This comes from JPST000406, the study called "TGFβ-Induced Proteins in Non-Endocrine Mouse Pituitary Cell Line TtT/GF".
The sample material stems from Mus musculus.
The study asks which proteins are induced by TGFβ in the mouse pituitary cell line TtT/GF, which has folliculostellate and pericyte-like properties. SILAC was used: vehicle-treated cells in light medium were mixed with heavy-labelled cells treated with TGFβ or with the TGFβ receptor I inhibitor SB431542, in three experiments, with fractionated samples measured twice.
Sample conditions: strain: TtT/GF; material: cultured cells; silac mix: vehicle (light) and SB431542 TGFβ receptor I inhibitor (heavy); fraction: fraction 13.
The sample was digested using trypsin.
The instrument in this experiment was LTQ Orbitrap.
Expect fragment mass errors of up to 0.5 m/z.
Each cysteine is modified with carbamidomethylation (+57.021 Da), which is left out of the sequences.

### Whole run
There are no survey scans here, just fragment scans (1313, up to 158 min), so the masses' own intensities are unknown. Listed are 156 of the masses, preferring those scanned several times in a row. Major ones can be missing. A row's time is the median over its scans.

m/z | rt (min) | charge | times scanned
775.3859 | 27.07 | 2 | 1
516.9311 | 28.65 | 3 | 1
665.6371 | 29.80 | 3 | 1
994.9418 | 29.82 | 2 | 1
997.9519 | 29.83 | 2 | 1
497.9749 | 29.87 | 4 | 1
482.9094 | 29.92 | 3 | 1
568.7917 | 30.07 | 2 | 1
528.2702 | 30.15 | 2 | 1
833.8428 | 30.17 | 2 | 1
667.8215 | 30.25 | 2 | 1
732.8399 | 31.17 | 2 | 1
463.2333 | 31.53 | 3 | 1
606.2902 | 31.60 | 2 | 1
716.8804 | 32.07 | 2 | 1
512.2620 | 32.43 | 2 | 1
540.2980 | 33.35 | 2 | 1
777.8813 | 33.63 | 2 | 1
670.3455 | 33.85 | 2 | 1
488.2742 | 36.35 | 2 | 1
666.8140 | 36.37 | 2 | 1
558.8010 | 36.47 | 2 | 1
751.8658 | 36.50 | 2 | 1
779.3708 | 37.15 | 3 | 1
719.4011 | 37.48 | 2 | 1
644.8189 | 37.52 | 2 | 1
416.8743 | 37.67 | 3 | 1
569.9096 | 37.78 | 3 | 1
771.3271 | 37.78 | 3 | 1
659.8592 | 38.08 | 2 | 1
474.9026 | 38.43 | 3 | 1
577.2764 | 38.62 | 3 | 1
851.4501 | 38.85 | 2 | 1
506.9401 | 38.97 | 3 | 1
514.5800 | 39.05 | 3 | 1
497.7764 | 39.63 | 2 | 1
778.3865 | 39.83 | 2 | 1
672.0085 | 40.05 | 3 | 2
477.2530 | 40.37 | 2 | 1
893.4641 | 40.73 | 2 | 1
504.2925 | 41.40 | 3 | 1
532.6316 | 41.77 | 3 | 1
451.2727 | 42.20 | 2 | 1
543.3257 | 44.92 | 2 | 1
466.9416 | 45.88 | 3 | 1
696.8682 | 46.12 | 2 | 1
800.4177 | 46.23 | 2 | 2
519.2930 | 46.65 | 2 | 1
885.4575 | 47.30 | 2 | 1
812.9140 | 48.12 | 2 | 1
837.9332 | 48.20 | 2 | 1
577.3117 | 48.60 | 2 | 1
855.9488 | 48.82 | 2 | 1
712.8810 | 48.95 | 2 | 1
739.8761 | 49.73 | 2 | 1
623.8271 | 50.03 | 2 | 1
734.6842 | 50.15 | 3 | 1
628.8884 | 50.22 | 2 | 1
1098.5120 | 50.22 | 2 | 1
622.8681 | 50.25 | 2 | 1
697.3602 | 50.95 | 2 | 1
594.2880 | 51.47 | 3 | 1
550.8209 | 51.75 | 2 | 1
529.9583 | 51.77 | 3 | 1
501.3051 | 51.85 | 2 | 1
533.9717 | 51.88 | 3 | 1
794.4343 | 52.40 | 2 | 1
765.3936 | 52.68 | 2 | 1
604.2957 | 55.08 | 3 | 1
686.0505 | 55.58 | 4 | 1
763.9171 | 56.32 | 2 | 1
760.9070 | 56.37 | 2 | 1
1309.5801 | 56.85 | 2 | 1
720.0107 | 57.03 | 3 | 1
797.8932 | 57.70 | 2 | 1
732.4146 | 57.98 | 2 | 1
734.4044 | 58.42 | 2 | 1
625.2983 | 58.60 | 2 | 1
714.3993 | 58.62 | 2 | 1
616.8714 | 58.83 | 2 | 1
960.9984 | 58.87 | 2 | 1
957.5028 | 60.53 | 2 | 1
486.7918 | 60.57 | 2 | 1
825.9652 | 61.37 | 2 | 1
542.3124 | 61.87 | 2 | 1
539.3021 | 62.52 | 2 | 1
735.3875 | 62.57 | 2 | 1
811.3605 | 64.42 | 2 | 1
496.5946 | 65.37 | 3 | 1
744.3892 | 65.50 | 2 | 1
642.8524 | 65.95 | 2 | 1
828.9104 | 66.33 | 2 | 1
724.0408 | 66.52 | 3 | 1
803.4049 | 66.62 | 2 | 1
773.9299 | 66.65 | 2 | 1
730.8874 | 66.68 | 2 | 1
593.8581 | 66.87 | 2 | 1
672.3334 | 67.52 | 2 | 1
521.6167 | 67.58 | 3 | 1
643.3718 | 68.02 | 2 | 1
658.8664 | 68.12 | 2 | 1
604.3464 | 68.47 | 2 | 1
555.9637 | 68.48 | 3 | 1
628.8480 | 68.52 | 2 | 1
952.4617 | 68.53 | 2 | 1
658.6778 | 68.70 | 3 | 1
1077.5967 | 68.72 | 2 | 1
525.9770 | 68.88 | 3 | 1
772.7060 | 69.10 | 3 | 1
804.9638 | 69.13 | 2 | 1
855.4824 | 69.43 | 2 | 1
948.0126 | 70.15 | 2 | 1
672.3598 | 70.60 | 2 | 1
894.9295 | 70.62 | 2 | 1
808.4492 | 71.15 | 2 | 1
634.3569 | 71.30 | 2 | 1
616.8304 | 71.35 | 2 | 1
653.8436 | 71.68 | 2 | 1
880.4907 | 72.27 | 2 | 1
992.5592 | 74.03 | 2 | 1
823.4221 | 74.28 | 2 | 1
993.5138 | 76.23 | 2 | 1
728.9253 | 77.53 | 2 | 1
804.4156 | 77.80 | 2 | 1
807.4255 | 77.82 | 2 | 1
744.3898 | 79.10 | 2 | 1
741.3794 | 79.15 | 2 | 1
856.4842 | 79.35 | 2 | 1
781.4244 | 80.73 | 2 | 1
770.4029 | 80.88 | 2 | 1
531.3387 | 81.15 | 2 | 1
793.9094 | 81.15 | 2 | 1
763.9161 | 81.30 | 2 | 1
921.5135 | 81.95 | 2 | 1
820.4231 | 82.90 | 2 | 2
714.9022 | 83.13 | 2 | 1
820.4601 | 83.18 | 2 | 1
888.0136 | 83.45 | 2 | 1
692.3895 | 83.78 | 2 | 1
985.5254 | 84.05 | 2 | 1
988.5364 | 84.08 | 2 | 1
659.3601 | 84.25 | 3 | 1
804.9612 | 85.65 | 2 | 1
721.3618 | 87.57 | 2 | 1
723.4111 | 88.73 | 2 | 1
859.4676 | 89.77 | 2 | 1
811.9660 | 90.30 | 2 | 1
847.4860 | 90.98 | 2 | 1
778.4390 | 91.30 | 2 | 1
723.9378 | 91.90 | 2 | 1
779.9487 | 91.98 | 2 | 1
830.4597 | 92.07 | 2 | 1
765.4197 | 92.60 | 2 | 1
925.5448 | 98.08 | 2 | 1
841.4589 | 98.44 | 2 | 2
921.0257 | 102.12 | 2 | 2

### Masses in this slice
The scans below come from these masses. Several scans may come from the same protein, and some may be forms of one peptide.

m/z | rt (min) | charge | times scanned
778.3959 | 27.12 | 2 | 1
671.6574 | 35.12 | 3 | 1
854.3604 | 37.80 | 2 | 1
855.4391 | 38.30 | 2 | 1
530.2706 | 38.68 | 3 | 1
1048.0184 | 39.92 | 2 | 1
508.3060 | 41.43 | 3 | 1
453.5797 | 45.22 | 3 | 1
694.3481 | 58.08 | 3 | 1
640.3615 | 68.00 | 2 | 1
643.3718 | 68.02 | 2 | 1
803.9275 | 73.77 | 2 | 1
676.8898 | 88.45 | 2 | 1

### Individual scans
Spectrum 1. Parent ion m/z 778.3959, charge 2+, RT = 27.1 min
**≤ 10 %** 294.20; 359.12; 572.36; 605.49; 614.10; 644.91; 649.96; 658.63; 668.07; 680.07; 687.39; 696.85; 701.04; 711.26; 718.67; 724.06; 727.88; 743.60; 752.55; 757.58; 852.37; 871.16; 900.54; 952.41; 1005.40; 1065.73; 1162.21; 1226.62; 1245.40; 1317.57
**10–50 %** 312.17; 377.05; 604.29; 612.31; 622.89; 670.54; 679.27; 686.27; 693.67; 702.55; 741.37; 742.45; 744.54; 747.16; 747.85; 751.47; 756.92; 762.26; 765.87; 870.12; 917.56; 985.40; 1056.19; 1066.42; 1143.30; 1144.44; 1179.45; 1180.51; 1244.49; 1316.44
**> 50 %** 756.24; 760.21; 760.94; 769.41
Best candidate: TPLTSADEHNIHSK[+6.0201] - 0.99
From: Centrosomal protein of 170 kDa (Cep170, Q6A065)
Ions assigned:
  294.20 b3-H2O
  312.17 b3
  359.12 y3-H2O
  377.05 y3
  572.36 y10^2
  604.29 y5
  622.89 y11^2
  668.07 b7-H2O
  679.27 y12^2
  686.27 b7
  687.39 b7 M+1
  702.55 b13^2
  727.88 y13^2
  741.37 y6
  769.41 precursor-H2O^2
  852.37 y7-H2O
  870.12 y7
  871.16 y7 M+1
  952.41 b9
  985.40 y8
  1056.19 y9
  1066.42 b10
  1143.30 y10
  1144.44 y10 M+1
  1179.45 b11
  1180.51 b11 M+1
  1226.62 y11-H2O
  1244.49 y11
  1245.40 y11 M+1
  1316.44 b12
  1317.57 b12 M+1

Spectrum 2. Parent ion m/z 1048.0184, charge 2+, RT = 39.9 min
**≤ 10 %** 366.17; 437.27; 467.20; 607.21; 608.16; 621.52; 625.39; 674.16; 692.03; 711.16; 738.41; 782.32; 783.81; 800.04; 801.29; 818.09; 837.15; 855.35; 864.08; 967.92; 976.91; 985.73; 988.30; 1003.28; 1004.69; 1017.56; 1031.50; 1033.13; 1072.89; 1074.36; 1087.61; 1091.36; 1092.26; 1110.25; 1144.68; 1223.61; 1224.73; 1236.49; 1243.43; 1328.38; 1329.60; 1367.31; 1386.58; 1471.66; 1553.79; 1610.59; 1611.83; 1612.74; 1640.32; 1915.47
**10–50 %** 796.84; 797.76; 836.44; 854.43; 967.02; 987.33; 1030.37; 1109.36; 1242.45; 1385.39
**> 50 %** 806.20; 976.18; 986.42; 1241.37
Best candidate: GSPGADGPAGSPGTPGPQGIAGQR[+6.0201] - 0.99
From: Collagen alpha-1(I) chain (Col1a1, P11087)
Ions assigned:
  366.17 y3
  437.27 y4
  467.20 b6-H2O
  607.21 y6
  608.16 y6 M+1
  621.52 y13^2
  692.03 b9-H2O
  796.84 y18-H2O^2
  806.20 y18^2
  836.44 b11-H2O
  854.43 b11 or y19-H2O^2
  967.02 y22-H2O^2
  976.18 y22^2
  986.42 y10
  987.33 y10 M+1
  1087.61 y11
  1091.36 b14-H2O
  1109.36 b14
  1110.25 b14 M+1
  1144.68 y12
  1223.61 y13-H2O
  1241.37 y13
  1242.45 y13 M+1
  1328.38 y14
  1385.39 y15
  1386.58 y15 M+1
  1471.66 b18-NH3
  1553.79 y17
  1610.59 y18

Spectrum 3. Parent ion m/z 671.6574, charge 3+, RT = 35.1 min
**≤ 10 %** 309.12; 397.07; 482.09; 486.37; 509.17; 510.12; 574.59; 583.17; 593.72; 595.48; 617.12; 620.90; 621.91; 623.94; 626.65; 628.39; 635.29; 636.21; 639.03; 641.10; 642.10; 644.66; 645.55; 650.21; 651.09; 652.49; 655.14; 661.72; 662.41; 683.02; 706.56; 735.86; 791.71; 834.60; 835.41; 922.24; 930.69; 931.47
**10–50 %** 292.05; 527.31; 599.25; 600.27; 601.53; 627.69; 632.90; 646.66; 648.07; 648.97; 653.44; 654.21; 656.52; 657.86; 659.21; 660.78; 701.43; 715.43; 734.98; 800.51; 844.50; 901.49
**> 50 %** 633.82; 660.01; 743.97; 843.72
Best candidate: NPDSLGNEHNSFSQPVHK[+6.0201] - 0.99
From: Crystallin beta-gamma domain containing 1 (Crybg1, A0A0G2JG52)
Ions assigned:
  309.12 b3-H2O
  486.37 y4
  527.31 b5
  601.53 y16^3
  633.82 y17^3
  701.43 y6
  715.43 y12^2
  734.98 y13-H2O^2
  743.97 y13^2
  800.51 y14^2
  843.72 y15^2
  901.49 y16^2

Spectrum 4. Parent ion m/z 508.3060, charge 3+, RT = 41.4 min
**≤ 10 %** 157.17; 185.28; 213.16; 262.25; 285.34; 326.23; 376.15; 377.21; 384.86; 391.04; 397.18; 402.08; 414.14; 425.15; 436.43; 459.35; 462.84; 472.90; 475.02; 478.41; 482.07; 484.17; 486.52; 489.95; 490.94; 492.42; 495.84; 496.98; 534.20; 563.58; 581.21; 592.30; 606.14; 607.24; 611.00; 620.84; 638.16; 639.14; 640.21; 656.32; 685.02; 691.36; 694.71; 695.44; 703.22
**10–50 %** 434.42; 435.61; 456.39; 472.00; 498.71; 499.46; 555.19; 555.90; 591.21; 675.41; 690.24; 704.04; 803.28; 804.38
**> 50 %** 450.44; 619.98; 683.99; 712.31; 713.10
Best candidate: VGQEIEVR[+6.0201]PGIVSK[+6.0201] - 0.99
From: Eukaryotic translation initiation factor 2 subunit 3, X-linked (Eif2s3x, Q9Z0N1) (or a close relative)
Ions assigned:
  157.17 b2
  384.86 y7^2
  397.18 b4-NH3
  414.14 b4
  434.42 y8^2
  450.44 b8-H2O^2 or y12-H2O^3
  456.39 y12^3
  459.35 b8^2
  489.95 y9-H2O^2
  498.71 y9^2
  555.19 y10^2
  606.14 y6
  607.24 y6 M+1
  611.00 y11-H2O^2
  619.98 y11^2
  656.32 b6
  683.99 y12^2
  712.31 y13^2

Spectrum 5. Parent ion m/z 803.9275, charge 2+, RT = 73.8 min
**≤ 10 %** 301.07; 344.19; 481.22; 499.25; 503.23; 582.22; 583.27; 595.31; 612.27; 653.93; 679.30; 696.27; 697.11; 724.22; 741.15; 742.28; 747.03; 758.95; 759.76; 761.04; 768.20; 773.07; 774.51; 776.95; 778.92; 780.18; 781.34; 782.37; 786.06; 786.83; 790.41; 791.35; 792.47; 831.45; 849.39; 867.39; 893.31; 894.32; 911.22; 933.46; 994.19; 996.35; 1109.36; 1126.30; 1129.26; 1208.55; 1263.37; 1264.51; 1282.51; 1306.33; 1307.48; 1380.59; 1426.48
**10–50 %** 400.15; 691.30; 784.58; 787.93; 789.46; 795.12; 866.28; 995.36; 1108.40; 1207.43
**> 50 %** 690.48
Best candidate: NWVVLEGLNTHYR[+6.0201] - 0.99
From: Large ribosomal subunit protein uL24m (Mrpl24, Q9CQ06)
Ions assigned:
  301.07 b2
  344.19 y2
  400.15 b3
  499.25 b4
  582.22 y4
  583.27 y4 M+1
  612.27 b5
  653.93 y11^2
  679.30 y5-NH3
  696.27 y5
  697.11 y5 M+1
  724.22 b6-NH3
  741.15 b6
  742.28 b6 M+1
  780.18 b7-H2O
  781.34 b7-NH3
  782.37 b7-NH3 M+1
  795.12 precursor-H2O^2
  849.39 y7-NH3
  866.28 y7
  867.39 y7 M+1
  893.31 b8-H2O
  894.32 b8-NH3
  911.22 b8
  995.36 y8
  996.35 y8 M+1
  1108.40 y9
  1109.36 y9 M+1
  1126.30 b10
  1207.43 y10
  1208.55 y10 M+1
  1263.37 b11
  1264.51 b11 M+1
  1426.48 b12

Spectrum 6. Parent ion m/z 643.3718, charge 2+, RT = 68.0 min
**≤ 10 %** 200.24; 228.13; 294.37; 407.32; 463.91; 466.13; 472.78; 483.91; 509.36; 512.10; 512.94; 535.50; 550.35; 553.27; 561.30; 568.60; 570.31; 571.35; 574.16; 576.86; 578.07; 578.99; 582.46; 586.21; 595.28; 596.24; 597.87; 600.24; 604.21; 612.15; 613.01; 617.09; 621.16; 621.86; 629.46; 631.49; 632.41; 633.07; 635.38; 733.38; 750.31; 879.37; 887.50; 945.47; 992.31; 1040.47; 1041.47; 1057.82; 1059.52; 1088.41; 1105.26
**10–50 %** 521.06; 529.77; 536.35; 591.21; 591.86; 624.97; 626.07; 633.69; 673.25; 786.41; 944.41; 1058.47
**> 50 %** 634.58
Best candidate: NLNGTLHELLR[+6.0201] - 0.99
From: Delta-1-pyrroline-5-carboxylate synthase (Aldh18a1, Q9Z110)
Ions assigned:
  228.13 b2
  407.32 y3
  472.78 y8^2
  521.06 y9-H2O^2
  529.77 y9^2
  536.35 y4
  586.21 y10^2
  595.28 b6-H2O
  634.58 precursor-H2O^2
  673.25 y5
  733.38 b7-NH3
  750.31 b7
  786.41 y6
  879.37 b8
  887.50 y7
  944.41 y8
  945.47 y8 M+1
  992.31 b9
  1041.47 y9-NH3
  1058.47 y9
  1059.52 y9 M+1
  1088.41 b10-NH3

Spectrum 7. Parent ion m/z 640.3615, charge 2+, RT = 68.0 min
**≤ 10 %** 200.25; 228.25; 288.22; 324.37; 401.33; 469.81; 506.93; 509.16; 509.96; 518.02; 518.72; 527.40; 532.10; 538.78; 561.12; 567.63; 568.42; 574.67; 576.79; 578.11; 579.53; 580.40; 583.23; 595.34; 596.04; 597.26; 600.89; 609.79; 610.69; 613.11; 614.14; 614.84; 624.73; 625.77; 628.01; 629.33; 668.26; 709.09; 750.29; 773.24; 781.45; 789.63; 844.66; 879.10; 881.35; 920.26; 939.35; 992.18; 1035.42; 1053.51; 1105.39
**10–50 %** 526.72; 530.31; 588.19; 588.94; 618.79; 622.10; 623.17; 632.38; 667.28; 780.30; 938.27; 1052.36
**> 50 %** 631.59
Compared with scan 6, the neutral mass is about 6.02 Da lighter. Recurring here: scan 6's b7. Moved by the same mass: scan 6's y3 to 401.33, y4 to 530.31, y5 to 667.28, y6 to 780.30, y7 to 881.35.
Best candidate: NLNGTLHELLR - 0.99
From: Delta-1-pyrroline-5-carboxylate synthase (Aldh18a1, Q9Z110)
Ions assigned:
  288.22 y2
  401.33 y3
  526.72 y9^2
  530.31 y4
  583.23 y10^2
  613.11 b6
  631.59 precursor-H2O^2
  667.28 y5
  668.26 y5 M+1
  750.29 b7
  780.30 y6
  781.45 y6 M+1
  881.35 y7
  938.27 y8
  939.35 y8 M+1
  1035.42 y9-NH3
  1052.36 y9
  1053.51 y9 M+1
  1105.39 b10

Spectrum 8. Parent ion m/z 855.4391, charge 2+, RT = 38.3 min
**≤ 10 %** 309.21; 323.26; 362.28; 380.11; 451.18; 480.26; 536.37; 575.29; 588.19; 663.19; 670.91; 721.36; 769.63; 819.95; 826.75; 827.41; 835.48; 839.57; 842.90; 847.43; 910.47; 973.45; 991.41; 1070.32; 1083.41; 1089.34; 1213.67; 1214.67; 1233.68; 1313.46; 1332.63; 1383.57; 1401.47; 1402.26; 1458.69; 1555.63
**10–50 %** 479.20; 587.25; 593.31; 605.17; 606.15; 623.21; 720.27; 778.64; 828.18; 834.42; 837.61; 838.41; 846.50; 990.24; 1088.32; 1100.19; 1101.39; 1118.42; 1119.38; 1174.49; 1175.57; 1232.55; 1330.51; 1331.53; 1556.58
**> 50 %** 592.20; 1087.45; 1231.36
Best candidate: GPPGAVGSPGVNGAPGEAGR[+6.0201] - 0.99
From: Collagen alpha-2(I) chain (Col1a2, Q01149)
Ions assigned:
  380.11 b5
  451.18 a6
  479.20 b6
  480.26 b6 M+1
  536.37 b7
  575.29 y6-NH3
  592.20 y6
  593.31 y6 M+1
  605.17 b8-H2O
  606.15 b8-H2O M+1
  623.21 b8
  663.19 y7
  720.27 y8 or b9
  778.64 y18^2
  826.75 y19^2
  834.42 y9
  835.48 y9 M+1
  846.50 precursor-H2O^2
  990.24 y11 or b12
  1087.45 y12
  1088.32 y12 M+1
  1118.42 b14
  1174.49 y13
  1175.57 y13 M+1
  1231.36 y14
  1232.55 y14 M+1
  1330.51 y15
  1331.53 y15 M+1
  1458.69 y17
  1555.63 y18
  1556.58 y18 M+1

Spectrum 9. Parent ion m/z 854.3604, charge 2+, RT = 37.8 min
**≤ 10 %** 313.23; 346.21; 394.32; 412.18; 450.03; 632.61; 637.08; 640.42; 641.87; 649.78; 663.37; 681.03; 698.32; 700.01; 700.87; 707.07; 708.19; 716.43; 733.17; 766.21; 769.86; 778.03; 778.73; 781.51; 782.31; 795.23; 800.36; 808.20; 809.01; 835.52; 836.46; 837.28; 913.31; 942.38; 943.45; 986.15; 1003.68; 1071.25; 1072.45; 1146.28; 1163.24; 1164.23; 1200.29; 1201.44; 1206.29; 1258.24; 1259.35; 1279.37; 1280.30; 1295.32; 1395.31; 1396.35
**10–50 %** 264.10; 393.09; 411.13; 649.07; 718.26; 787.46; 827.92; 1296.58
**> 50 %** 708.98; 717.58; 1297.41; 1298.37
Best candidate: SWHPEEFNCAHCK[+6.0201] - 0.99
From: PDZ and LIM domain protein 5 (Pdlim5, Q8CI51)
Ions assigned:
  313.23 y2
  393.09 b3-H2O
  411.13 b3
  412.18 b3 M+1
  450.03 y3
  637.08 b5
  649.07 y10^2
  681.03 y5
  708.98 y11-H2O^2
  717.58 y11^2
  766.21 b6
  778.73 b12^2
  795.23 y6
  913.31 b7
  942.38 y7
  943.45 y7 M+1
  1071.25 y8
  1200.29 y9
  1201.44 y9 M+1
  1258.24 b10
  1279.37 y10-H2O
  1297.41 y10
  1298.37 y10 M+1
  1395.31 b11

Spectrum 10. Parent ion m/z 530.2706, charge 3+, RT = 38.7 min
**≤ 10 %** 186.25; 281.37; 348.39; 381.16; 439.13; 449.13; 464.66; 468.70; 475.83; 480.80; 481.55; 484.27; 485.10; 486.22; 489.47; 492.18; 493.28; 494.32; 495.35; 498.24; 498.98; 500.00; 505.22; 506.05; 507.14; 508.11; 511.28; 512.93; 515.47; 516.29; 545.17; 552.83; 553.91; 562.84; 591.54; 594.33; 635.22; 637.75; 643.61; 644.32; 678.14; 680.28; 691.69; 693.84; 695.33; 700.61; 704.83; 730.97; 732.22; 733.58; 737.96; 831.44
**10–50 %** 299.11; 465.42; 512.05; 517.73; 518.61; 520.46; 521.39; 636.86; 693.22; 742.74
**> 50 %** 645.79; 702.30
Best candidate: NALWHTGNTEGQVR[+6.0201] - 0.99
From: Thrombospondin-2 (Thbs2, Q03350)
Ions assigned:
  299.11 b3
  465.42 y4
  636.86 y11-H2O^2
  645.79 y11^2
  693.84 y12-NH3^2 or y12-H2O^2
  702.30 y12^2

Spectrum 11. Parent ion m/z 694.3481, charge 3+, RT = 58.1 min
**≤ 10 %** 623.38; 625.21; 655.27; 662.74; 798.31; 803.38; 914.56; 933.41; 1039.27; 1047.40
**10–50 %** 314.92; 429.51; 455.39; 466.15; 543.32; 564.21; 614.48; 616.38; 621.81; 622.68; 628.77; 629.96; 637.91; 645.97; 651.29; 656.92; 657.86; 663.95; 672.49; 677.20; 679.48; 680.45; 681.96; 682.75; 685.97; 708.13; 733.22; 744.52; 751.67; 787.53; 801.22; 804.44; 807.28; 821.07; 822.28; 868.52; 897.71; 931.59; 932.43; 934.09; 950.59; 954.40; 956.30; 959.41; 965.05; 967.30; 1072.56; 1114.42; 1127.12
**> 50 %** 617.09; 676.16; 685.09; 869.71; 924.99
Best candidate: TIQHVEVFCYASQDLHK[+6.0201] - 0.99
From: Rab proteins geranylgeranyltransferase component A 1 (Chm, Q9QXG2)
Ions assigned:
  564.21 y9^2
  637.91 y10^2
  708.13 b6
  733.22 y6
  751.67 y12^2
  801.22 y13^2
  804.44 y7
  807.28 b7
  869.71 y14^2
  924.99 y15-H2O^2
  934.09 y15^2
  954.40 b8
  965.05 b16^2
  967.30 y8
  1114.42 b9

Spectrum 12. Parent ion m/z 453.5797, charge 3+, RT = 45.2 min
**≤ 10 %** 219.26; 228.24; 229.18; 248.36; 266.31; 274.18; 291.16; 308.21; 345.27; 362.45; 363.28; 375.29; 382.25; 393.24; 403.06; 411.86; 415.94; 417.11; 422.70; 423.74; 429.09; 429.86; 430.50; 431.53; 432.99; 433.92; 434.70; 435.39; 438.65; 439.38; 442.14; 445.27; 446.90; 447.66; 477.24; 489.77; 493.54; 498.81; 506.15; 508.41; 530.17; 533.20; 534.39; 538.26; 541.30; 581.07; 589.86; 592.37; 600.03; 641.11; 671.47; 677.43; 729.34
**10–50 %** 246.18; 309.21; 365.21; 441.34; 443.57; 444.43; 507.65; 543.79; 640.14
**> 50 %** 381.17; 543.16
Best candidate: CLALATHDNPLK[+6.0201] - 0.99
From: Sarcoplasmic/endoplasmic reticulum calcium ATPase 2 (Atp2a2, O55143)
Ions assigned:
  246.18 a2
  266.31 y2
  274.18 b2
  363.28 y3
  365.21 y6^2
  507.65 y9^2
  538.26 b10-H2O^2
  543.16 y10^2
  592.37 y5
  600.03 y11^2

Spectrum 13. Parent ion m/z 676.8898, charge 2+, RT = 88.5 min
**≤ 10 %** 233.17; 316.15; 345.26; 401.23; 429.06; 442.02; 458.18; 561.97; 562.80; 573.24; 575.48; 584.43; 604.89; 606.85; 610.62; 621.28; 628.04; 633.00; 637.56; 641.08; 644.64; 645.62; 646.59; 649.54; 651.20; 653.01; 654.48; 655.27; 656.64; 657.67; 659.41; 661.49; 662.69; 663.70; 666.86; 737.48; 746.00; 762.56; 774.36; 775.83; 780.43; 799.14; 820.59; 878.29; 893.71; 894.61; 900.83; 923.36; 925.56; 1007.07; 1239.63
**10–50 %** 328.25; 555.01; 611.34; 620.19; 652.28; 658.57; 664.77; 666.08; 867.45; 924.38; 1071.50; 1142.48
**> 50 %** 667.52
Best candidate: IPAFGSIPIEFR[+6.0201] - 0.99
From: Xanthine dehydrogenase/oxidase (Xdh, Q00519)
Ions assigned:
  328.25 y2
  401.23 a4
  429.06 b4
  458.18 a5
  573.24 b6
  611.34 y11-H2O^2
  620.19 y11^2
  762.56 y6-H2O
  780.43 y6
  867.45 y7
  924.38 y8
  925.56 y8 M+1
  1071.50 y9
  1142.48 y10
  1239.63 y11

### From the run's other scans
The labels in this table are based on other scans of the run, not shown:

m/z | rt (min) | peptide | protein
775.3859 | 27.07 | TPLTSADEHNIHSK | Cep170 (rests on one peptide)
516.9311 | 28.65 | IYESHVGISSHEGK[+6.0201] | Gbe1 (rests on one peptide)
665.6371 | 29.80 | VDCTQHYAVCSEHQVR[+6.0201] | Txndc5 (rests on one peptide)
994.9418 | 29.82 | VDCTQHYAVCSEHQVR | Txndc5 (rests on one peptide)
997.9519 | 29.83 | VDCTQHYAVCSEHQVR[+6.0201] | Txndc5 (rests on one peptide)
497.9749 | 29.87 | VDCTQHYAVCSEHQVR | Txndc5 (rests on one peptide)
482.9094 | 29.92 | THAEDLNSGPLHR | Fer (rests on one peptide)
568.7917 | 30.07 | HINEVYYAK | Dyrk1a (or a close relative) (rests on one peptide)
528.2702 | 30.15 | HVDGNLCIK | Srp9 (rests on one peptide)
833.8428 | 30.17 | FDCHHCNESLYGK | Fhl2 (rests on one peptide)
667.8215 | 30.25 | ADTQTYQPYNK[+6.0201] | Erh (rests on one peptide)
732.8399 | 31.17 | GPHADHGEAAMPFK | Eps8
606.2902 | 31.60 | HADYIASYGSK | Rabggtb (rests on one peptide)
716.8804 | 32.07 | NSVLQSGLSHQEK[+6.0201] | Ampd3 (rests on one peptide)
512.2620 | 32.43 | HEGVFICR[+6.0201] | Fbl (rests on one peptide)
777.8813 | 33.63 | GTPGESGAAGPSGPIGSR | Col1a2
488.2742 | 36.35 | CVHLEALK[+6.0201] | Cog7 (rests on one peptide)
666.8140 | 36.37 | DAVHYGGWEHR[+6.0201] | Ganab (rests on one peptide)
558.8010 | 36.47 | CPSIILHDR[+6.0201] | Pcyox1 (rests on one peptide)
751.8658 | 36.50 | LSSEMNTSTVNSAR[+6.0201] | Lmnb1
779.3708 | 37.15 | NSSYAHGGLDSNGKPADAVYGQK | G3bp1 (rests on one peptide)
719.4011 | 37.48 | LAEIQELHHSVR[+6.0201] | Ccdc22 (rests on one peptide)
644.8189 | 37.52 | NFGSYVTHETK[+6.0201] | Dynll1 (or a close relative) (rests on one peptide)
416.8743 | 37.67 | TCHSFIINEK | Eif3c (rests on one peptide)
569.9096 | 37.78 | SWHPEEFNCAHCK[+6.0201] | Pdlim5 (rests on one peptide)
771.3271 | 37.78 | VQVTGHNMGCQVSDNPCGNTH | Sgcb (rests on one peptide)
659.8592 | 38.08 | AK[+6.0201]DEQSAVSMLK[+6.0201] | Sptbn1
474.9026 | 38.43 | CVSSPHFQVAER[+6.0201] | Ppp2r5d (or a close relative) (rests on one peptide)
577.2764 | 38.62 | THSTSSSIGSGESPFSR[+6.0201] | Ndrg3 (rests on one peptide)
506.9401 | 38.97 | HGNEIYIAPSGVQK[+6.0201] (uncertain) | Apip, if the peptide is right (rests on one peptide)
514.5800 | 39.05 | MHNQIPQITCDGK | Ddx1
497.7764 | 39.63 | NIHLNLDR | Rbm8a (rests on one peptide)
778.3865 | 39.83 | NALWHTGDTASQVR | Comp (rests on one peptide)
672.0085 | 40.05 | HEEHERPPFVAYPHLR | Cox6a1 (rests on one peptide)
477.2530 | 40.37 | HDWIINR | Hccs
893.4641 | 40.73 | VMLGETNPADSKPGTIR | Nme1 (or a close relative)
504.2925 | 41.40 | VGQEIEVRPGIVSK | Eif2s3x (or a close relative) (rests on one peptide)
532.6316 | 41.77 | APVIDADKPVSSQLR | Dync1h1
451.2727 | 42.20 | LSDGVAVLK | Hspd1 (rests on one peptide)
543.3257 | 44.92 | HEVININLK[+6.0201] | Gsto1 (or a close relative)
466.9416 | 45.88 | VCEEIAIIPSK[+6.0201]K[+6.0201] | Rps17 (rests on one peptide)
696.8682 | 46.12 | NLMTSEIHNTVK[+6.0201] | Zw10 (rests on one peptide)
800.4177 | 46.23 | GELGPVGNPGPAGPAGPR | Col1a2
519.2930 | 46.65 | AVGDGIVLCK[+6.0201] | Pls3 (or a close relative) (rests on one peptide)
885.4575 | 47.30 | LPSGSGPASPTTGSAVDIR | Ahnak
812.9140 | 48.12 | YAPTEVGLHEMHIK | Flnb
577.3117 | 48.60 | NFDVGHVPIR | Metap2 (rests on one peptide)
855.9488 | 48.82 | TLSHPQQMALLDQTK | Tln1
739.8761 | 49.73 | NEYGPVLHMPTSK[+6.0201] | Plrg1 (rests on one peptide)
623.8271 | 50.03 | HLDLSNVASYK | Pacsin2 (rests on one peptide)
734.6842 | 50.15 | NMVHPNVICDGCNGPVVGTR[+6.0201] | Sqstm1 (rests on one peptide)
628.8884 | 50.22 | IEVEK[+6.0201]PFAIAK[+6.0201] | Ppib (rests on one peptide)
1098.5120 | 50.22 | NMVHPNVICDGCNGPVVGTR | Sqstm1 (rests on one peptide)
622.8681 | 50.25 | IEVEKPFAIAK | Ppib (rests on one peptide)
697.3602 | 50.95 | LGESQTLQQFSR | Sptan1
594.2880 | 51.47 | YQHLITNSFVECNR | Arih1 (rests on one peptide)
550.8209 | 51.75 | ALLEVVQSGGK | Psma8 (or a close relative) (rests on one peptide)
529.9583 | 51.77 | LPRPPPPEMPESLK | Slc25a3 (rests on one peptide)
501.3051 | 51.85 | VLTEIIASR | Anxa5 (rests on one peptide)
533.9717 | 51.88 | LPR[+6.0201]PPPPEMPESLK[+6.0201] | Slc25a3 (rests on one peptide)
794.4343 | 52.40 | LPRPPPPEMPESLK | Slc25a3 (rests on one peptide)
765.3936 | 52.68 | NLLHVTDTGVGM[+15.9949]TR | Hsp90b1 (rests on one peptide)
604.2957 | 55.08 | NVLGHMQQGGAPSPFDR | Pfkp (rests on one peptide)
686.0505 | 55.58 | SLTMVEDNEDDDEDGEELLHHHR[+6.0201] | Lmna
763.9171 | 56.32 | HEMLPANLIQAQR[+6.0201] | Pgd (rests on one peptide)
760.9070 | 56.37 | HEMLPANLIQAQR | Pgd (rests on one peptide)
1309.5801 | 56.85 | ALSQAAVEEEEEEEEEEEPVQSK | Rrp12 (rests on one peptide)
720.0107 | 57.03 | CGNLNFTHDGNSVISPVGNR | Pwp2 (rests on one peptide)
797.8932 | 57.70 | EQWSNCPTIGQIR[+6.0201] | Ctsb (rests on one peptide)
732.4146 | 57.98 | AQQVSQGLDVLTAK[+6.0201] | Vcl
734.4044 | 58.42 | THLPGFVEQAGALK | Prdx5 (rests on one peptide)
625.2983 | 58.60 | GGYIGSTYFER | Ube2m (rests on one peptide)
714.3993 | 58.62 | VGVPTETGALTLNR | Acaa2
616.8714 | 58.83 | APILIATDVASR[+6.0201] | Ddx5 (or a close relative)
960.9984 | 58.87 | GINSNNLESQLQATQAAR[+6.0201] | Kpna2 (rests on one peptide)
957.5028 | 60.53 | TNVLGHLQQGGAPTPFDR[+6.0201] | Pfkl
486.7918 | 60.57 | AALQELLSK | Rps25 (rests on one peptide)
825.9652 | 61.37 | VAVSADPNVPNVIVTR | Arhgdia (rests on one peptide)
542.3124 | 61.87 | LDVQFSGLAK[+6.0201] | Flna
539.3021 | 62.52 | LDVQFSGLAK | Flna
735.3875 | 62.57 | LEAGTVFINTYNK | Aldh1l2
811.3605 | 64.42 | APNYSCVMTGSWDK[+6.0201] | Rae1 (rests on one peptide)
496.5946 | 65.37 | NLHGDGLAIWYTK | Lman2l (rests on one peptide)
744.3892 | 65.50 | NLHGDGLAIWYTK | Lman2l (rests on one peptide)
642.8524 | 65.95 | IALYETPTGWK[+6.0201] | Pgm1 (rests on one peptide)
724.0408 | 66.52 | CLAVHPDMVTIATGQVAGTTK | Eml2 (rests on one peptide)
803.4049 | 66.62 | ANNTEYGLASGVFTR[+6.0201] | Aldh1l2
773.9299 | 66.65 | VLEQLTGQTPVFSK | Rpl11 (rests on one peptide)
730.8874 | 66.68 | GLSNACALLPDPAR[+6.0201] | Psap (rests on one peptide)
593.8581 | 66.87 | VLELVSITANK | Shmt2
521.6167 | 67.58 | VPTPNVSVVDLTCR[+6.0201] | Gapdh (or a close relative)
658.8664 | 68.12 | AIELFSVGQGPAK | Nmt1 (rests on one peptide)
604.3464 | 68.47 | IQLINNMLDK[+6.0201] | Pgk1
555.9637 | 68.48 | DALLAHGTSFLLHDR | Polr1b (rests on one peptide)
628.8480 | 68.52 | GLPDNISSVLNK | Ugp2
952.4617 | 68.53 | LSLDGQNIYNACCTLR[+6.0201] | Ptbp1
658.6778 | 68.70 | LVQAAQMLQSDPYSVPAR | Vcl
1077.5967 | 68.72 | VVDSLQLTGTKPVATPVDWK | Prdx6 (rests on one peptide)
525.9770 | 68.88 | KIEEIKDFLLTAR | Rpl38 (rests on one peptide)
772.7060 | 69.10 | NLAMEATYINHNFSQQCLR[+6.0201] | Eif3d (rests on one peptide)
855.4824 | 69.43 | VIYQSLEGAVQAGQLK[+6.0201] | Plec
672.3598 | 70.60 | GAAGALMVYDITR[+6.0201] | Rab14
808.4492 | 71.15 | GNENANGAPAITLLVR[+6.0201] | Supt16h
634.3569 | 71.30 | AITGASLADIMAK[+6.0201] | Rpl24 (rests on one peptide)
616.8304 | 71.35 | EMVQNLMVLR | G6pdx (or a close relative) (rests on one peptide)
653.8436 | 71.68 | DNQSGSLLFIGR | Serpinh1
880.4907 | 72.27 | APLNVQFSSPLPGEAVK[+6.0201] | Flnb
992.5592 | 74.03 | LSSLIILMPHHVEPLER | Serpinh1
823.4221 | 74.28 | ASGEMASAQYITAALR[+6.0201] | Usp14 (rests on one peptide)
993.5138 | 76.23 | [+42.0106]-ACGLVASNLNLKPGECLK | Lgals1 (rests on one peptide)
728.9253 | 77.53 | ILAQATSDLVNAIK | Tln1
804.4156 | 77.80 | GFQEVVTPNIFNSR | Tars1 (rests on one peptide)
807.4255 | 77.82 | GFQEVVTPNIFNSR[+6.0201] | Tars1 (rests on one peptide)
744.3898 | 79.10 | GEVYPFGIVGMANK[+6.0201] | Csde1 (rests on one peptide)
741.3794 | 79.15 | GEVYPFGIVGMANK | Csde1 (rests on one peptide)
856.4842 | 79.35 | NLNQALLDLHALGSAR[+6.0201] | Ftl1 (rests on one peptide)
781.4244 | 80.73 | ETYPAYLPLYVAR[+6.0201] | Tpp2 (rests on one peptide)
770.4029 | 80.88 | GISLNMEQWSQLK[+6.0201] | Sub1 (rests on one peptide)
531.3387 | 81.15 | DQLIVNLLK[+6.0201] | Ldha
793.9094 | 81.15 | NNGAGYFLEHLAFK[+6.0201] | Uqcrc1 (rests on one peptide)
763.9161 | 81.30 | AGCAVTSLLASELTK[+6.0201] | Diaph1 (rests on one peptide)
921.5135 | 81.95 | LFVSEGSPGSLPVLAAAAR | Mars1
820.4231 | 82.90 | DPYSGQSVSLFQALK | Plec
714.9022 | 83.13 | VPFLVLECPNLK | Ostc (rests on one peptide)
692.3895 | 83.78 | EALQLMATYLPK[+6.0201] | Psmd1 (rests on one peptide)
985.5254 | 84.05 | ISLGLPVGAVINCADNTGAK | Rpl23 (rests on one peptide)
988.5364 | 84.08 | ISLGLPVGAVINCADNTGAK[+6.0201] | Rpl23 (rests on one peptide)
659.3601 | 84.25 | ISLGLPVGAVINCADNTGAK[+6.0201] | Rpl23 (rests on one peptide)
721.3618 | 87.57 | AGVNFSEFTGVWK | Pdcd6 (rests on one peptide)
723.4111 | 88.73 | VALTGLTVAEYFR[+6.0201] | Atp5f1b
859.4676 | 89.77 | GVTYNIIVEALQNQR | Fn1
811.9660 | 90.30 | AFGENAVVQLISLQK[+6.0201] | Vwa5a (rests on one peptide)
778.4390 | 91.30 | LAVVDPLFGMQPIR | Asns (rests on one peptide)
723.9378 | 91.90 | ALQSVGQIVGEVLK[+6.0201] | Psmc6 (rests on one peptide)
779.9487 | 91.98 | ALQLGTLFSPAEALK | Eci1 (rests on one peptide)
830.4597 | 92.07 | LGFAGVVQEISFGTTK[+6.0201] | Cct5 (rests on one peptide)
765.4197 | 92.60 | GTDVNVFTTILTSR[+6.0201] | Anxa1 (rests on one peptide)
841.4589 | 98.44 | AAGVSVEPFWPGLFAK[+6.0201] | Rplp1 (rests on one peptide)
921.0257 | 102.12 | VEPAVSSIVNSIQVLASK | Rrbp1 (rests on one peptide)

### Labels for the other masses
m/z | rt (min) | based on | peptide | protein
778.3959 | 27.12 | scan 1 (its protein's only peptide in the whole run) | TPLTSADEHNIHSK[+6.0201] | Cep170 (rests on one peptide)
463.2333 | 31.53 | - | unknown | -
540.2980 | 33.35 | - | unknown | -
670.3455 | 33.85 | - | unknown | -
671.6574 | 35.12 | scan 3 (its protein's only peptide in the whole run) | NPDSLGNEHNSFSQPVHK[+6.0201] | Crybg1 (rests on one peptide)
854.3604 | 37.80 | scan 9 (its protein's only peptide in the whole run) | SWHPEEFNCAHCK[+6.0201] | Pdlim5 (rests on one peptide)
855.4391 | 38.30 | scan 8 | GPPGAVGSPGVNGAPGEAGR[+6.0201] | Col1a2
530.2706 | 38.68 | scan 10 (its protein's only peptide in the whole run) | NALWHTGNTEGQVR[+6.0201] | Thbs2 (rests on one peptide)
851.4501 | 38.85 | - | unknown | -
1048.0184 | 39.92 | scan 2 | GSPGADGPAGSPGTPGPQGIAGQR[+6.0201] | Col1a1
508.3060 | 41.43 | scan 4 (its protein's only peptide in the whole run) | VGQEIEVR[+6.0201]PGIVSK[+6.0201] | Eif2s3x (or a close relative) (rests on one peptide)
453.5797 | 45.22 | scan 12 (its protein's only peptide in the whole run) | CLALATHDNPLK[+6.0201] | Atp2a2 (rests on one peptide)
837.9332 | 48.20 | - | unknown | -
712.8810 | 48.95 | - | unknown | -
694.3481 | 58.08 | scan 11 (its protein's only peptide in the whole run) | TIQHVEVFCYASQDLHK[+6.0201] | Chm (rests on one peptide)
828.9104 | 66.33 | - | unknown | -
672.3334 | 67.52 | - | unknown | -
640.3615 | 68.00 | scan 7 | NLNGTLHELLR | Aldh18a1
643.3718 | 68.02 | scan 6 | NLNGTLHELLR[+6.0201] | Aldh18a1
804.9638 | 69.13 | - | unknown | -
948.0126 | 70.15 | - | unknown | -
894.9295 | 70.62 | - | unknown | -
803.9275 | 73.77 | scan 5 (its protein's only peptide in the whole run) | NWVVLEGLNTHYR[+6.0201] | Mrpl24 (rests on one peptide)
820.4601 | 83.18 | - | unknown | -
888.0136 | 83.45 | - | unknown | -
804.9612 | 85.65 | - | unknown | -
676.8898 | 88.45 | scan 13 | IPAFGSIPIEFR[+6.0201] | Xdh
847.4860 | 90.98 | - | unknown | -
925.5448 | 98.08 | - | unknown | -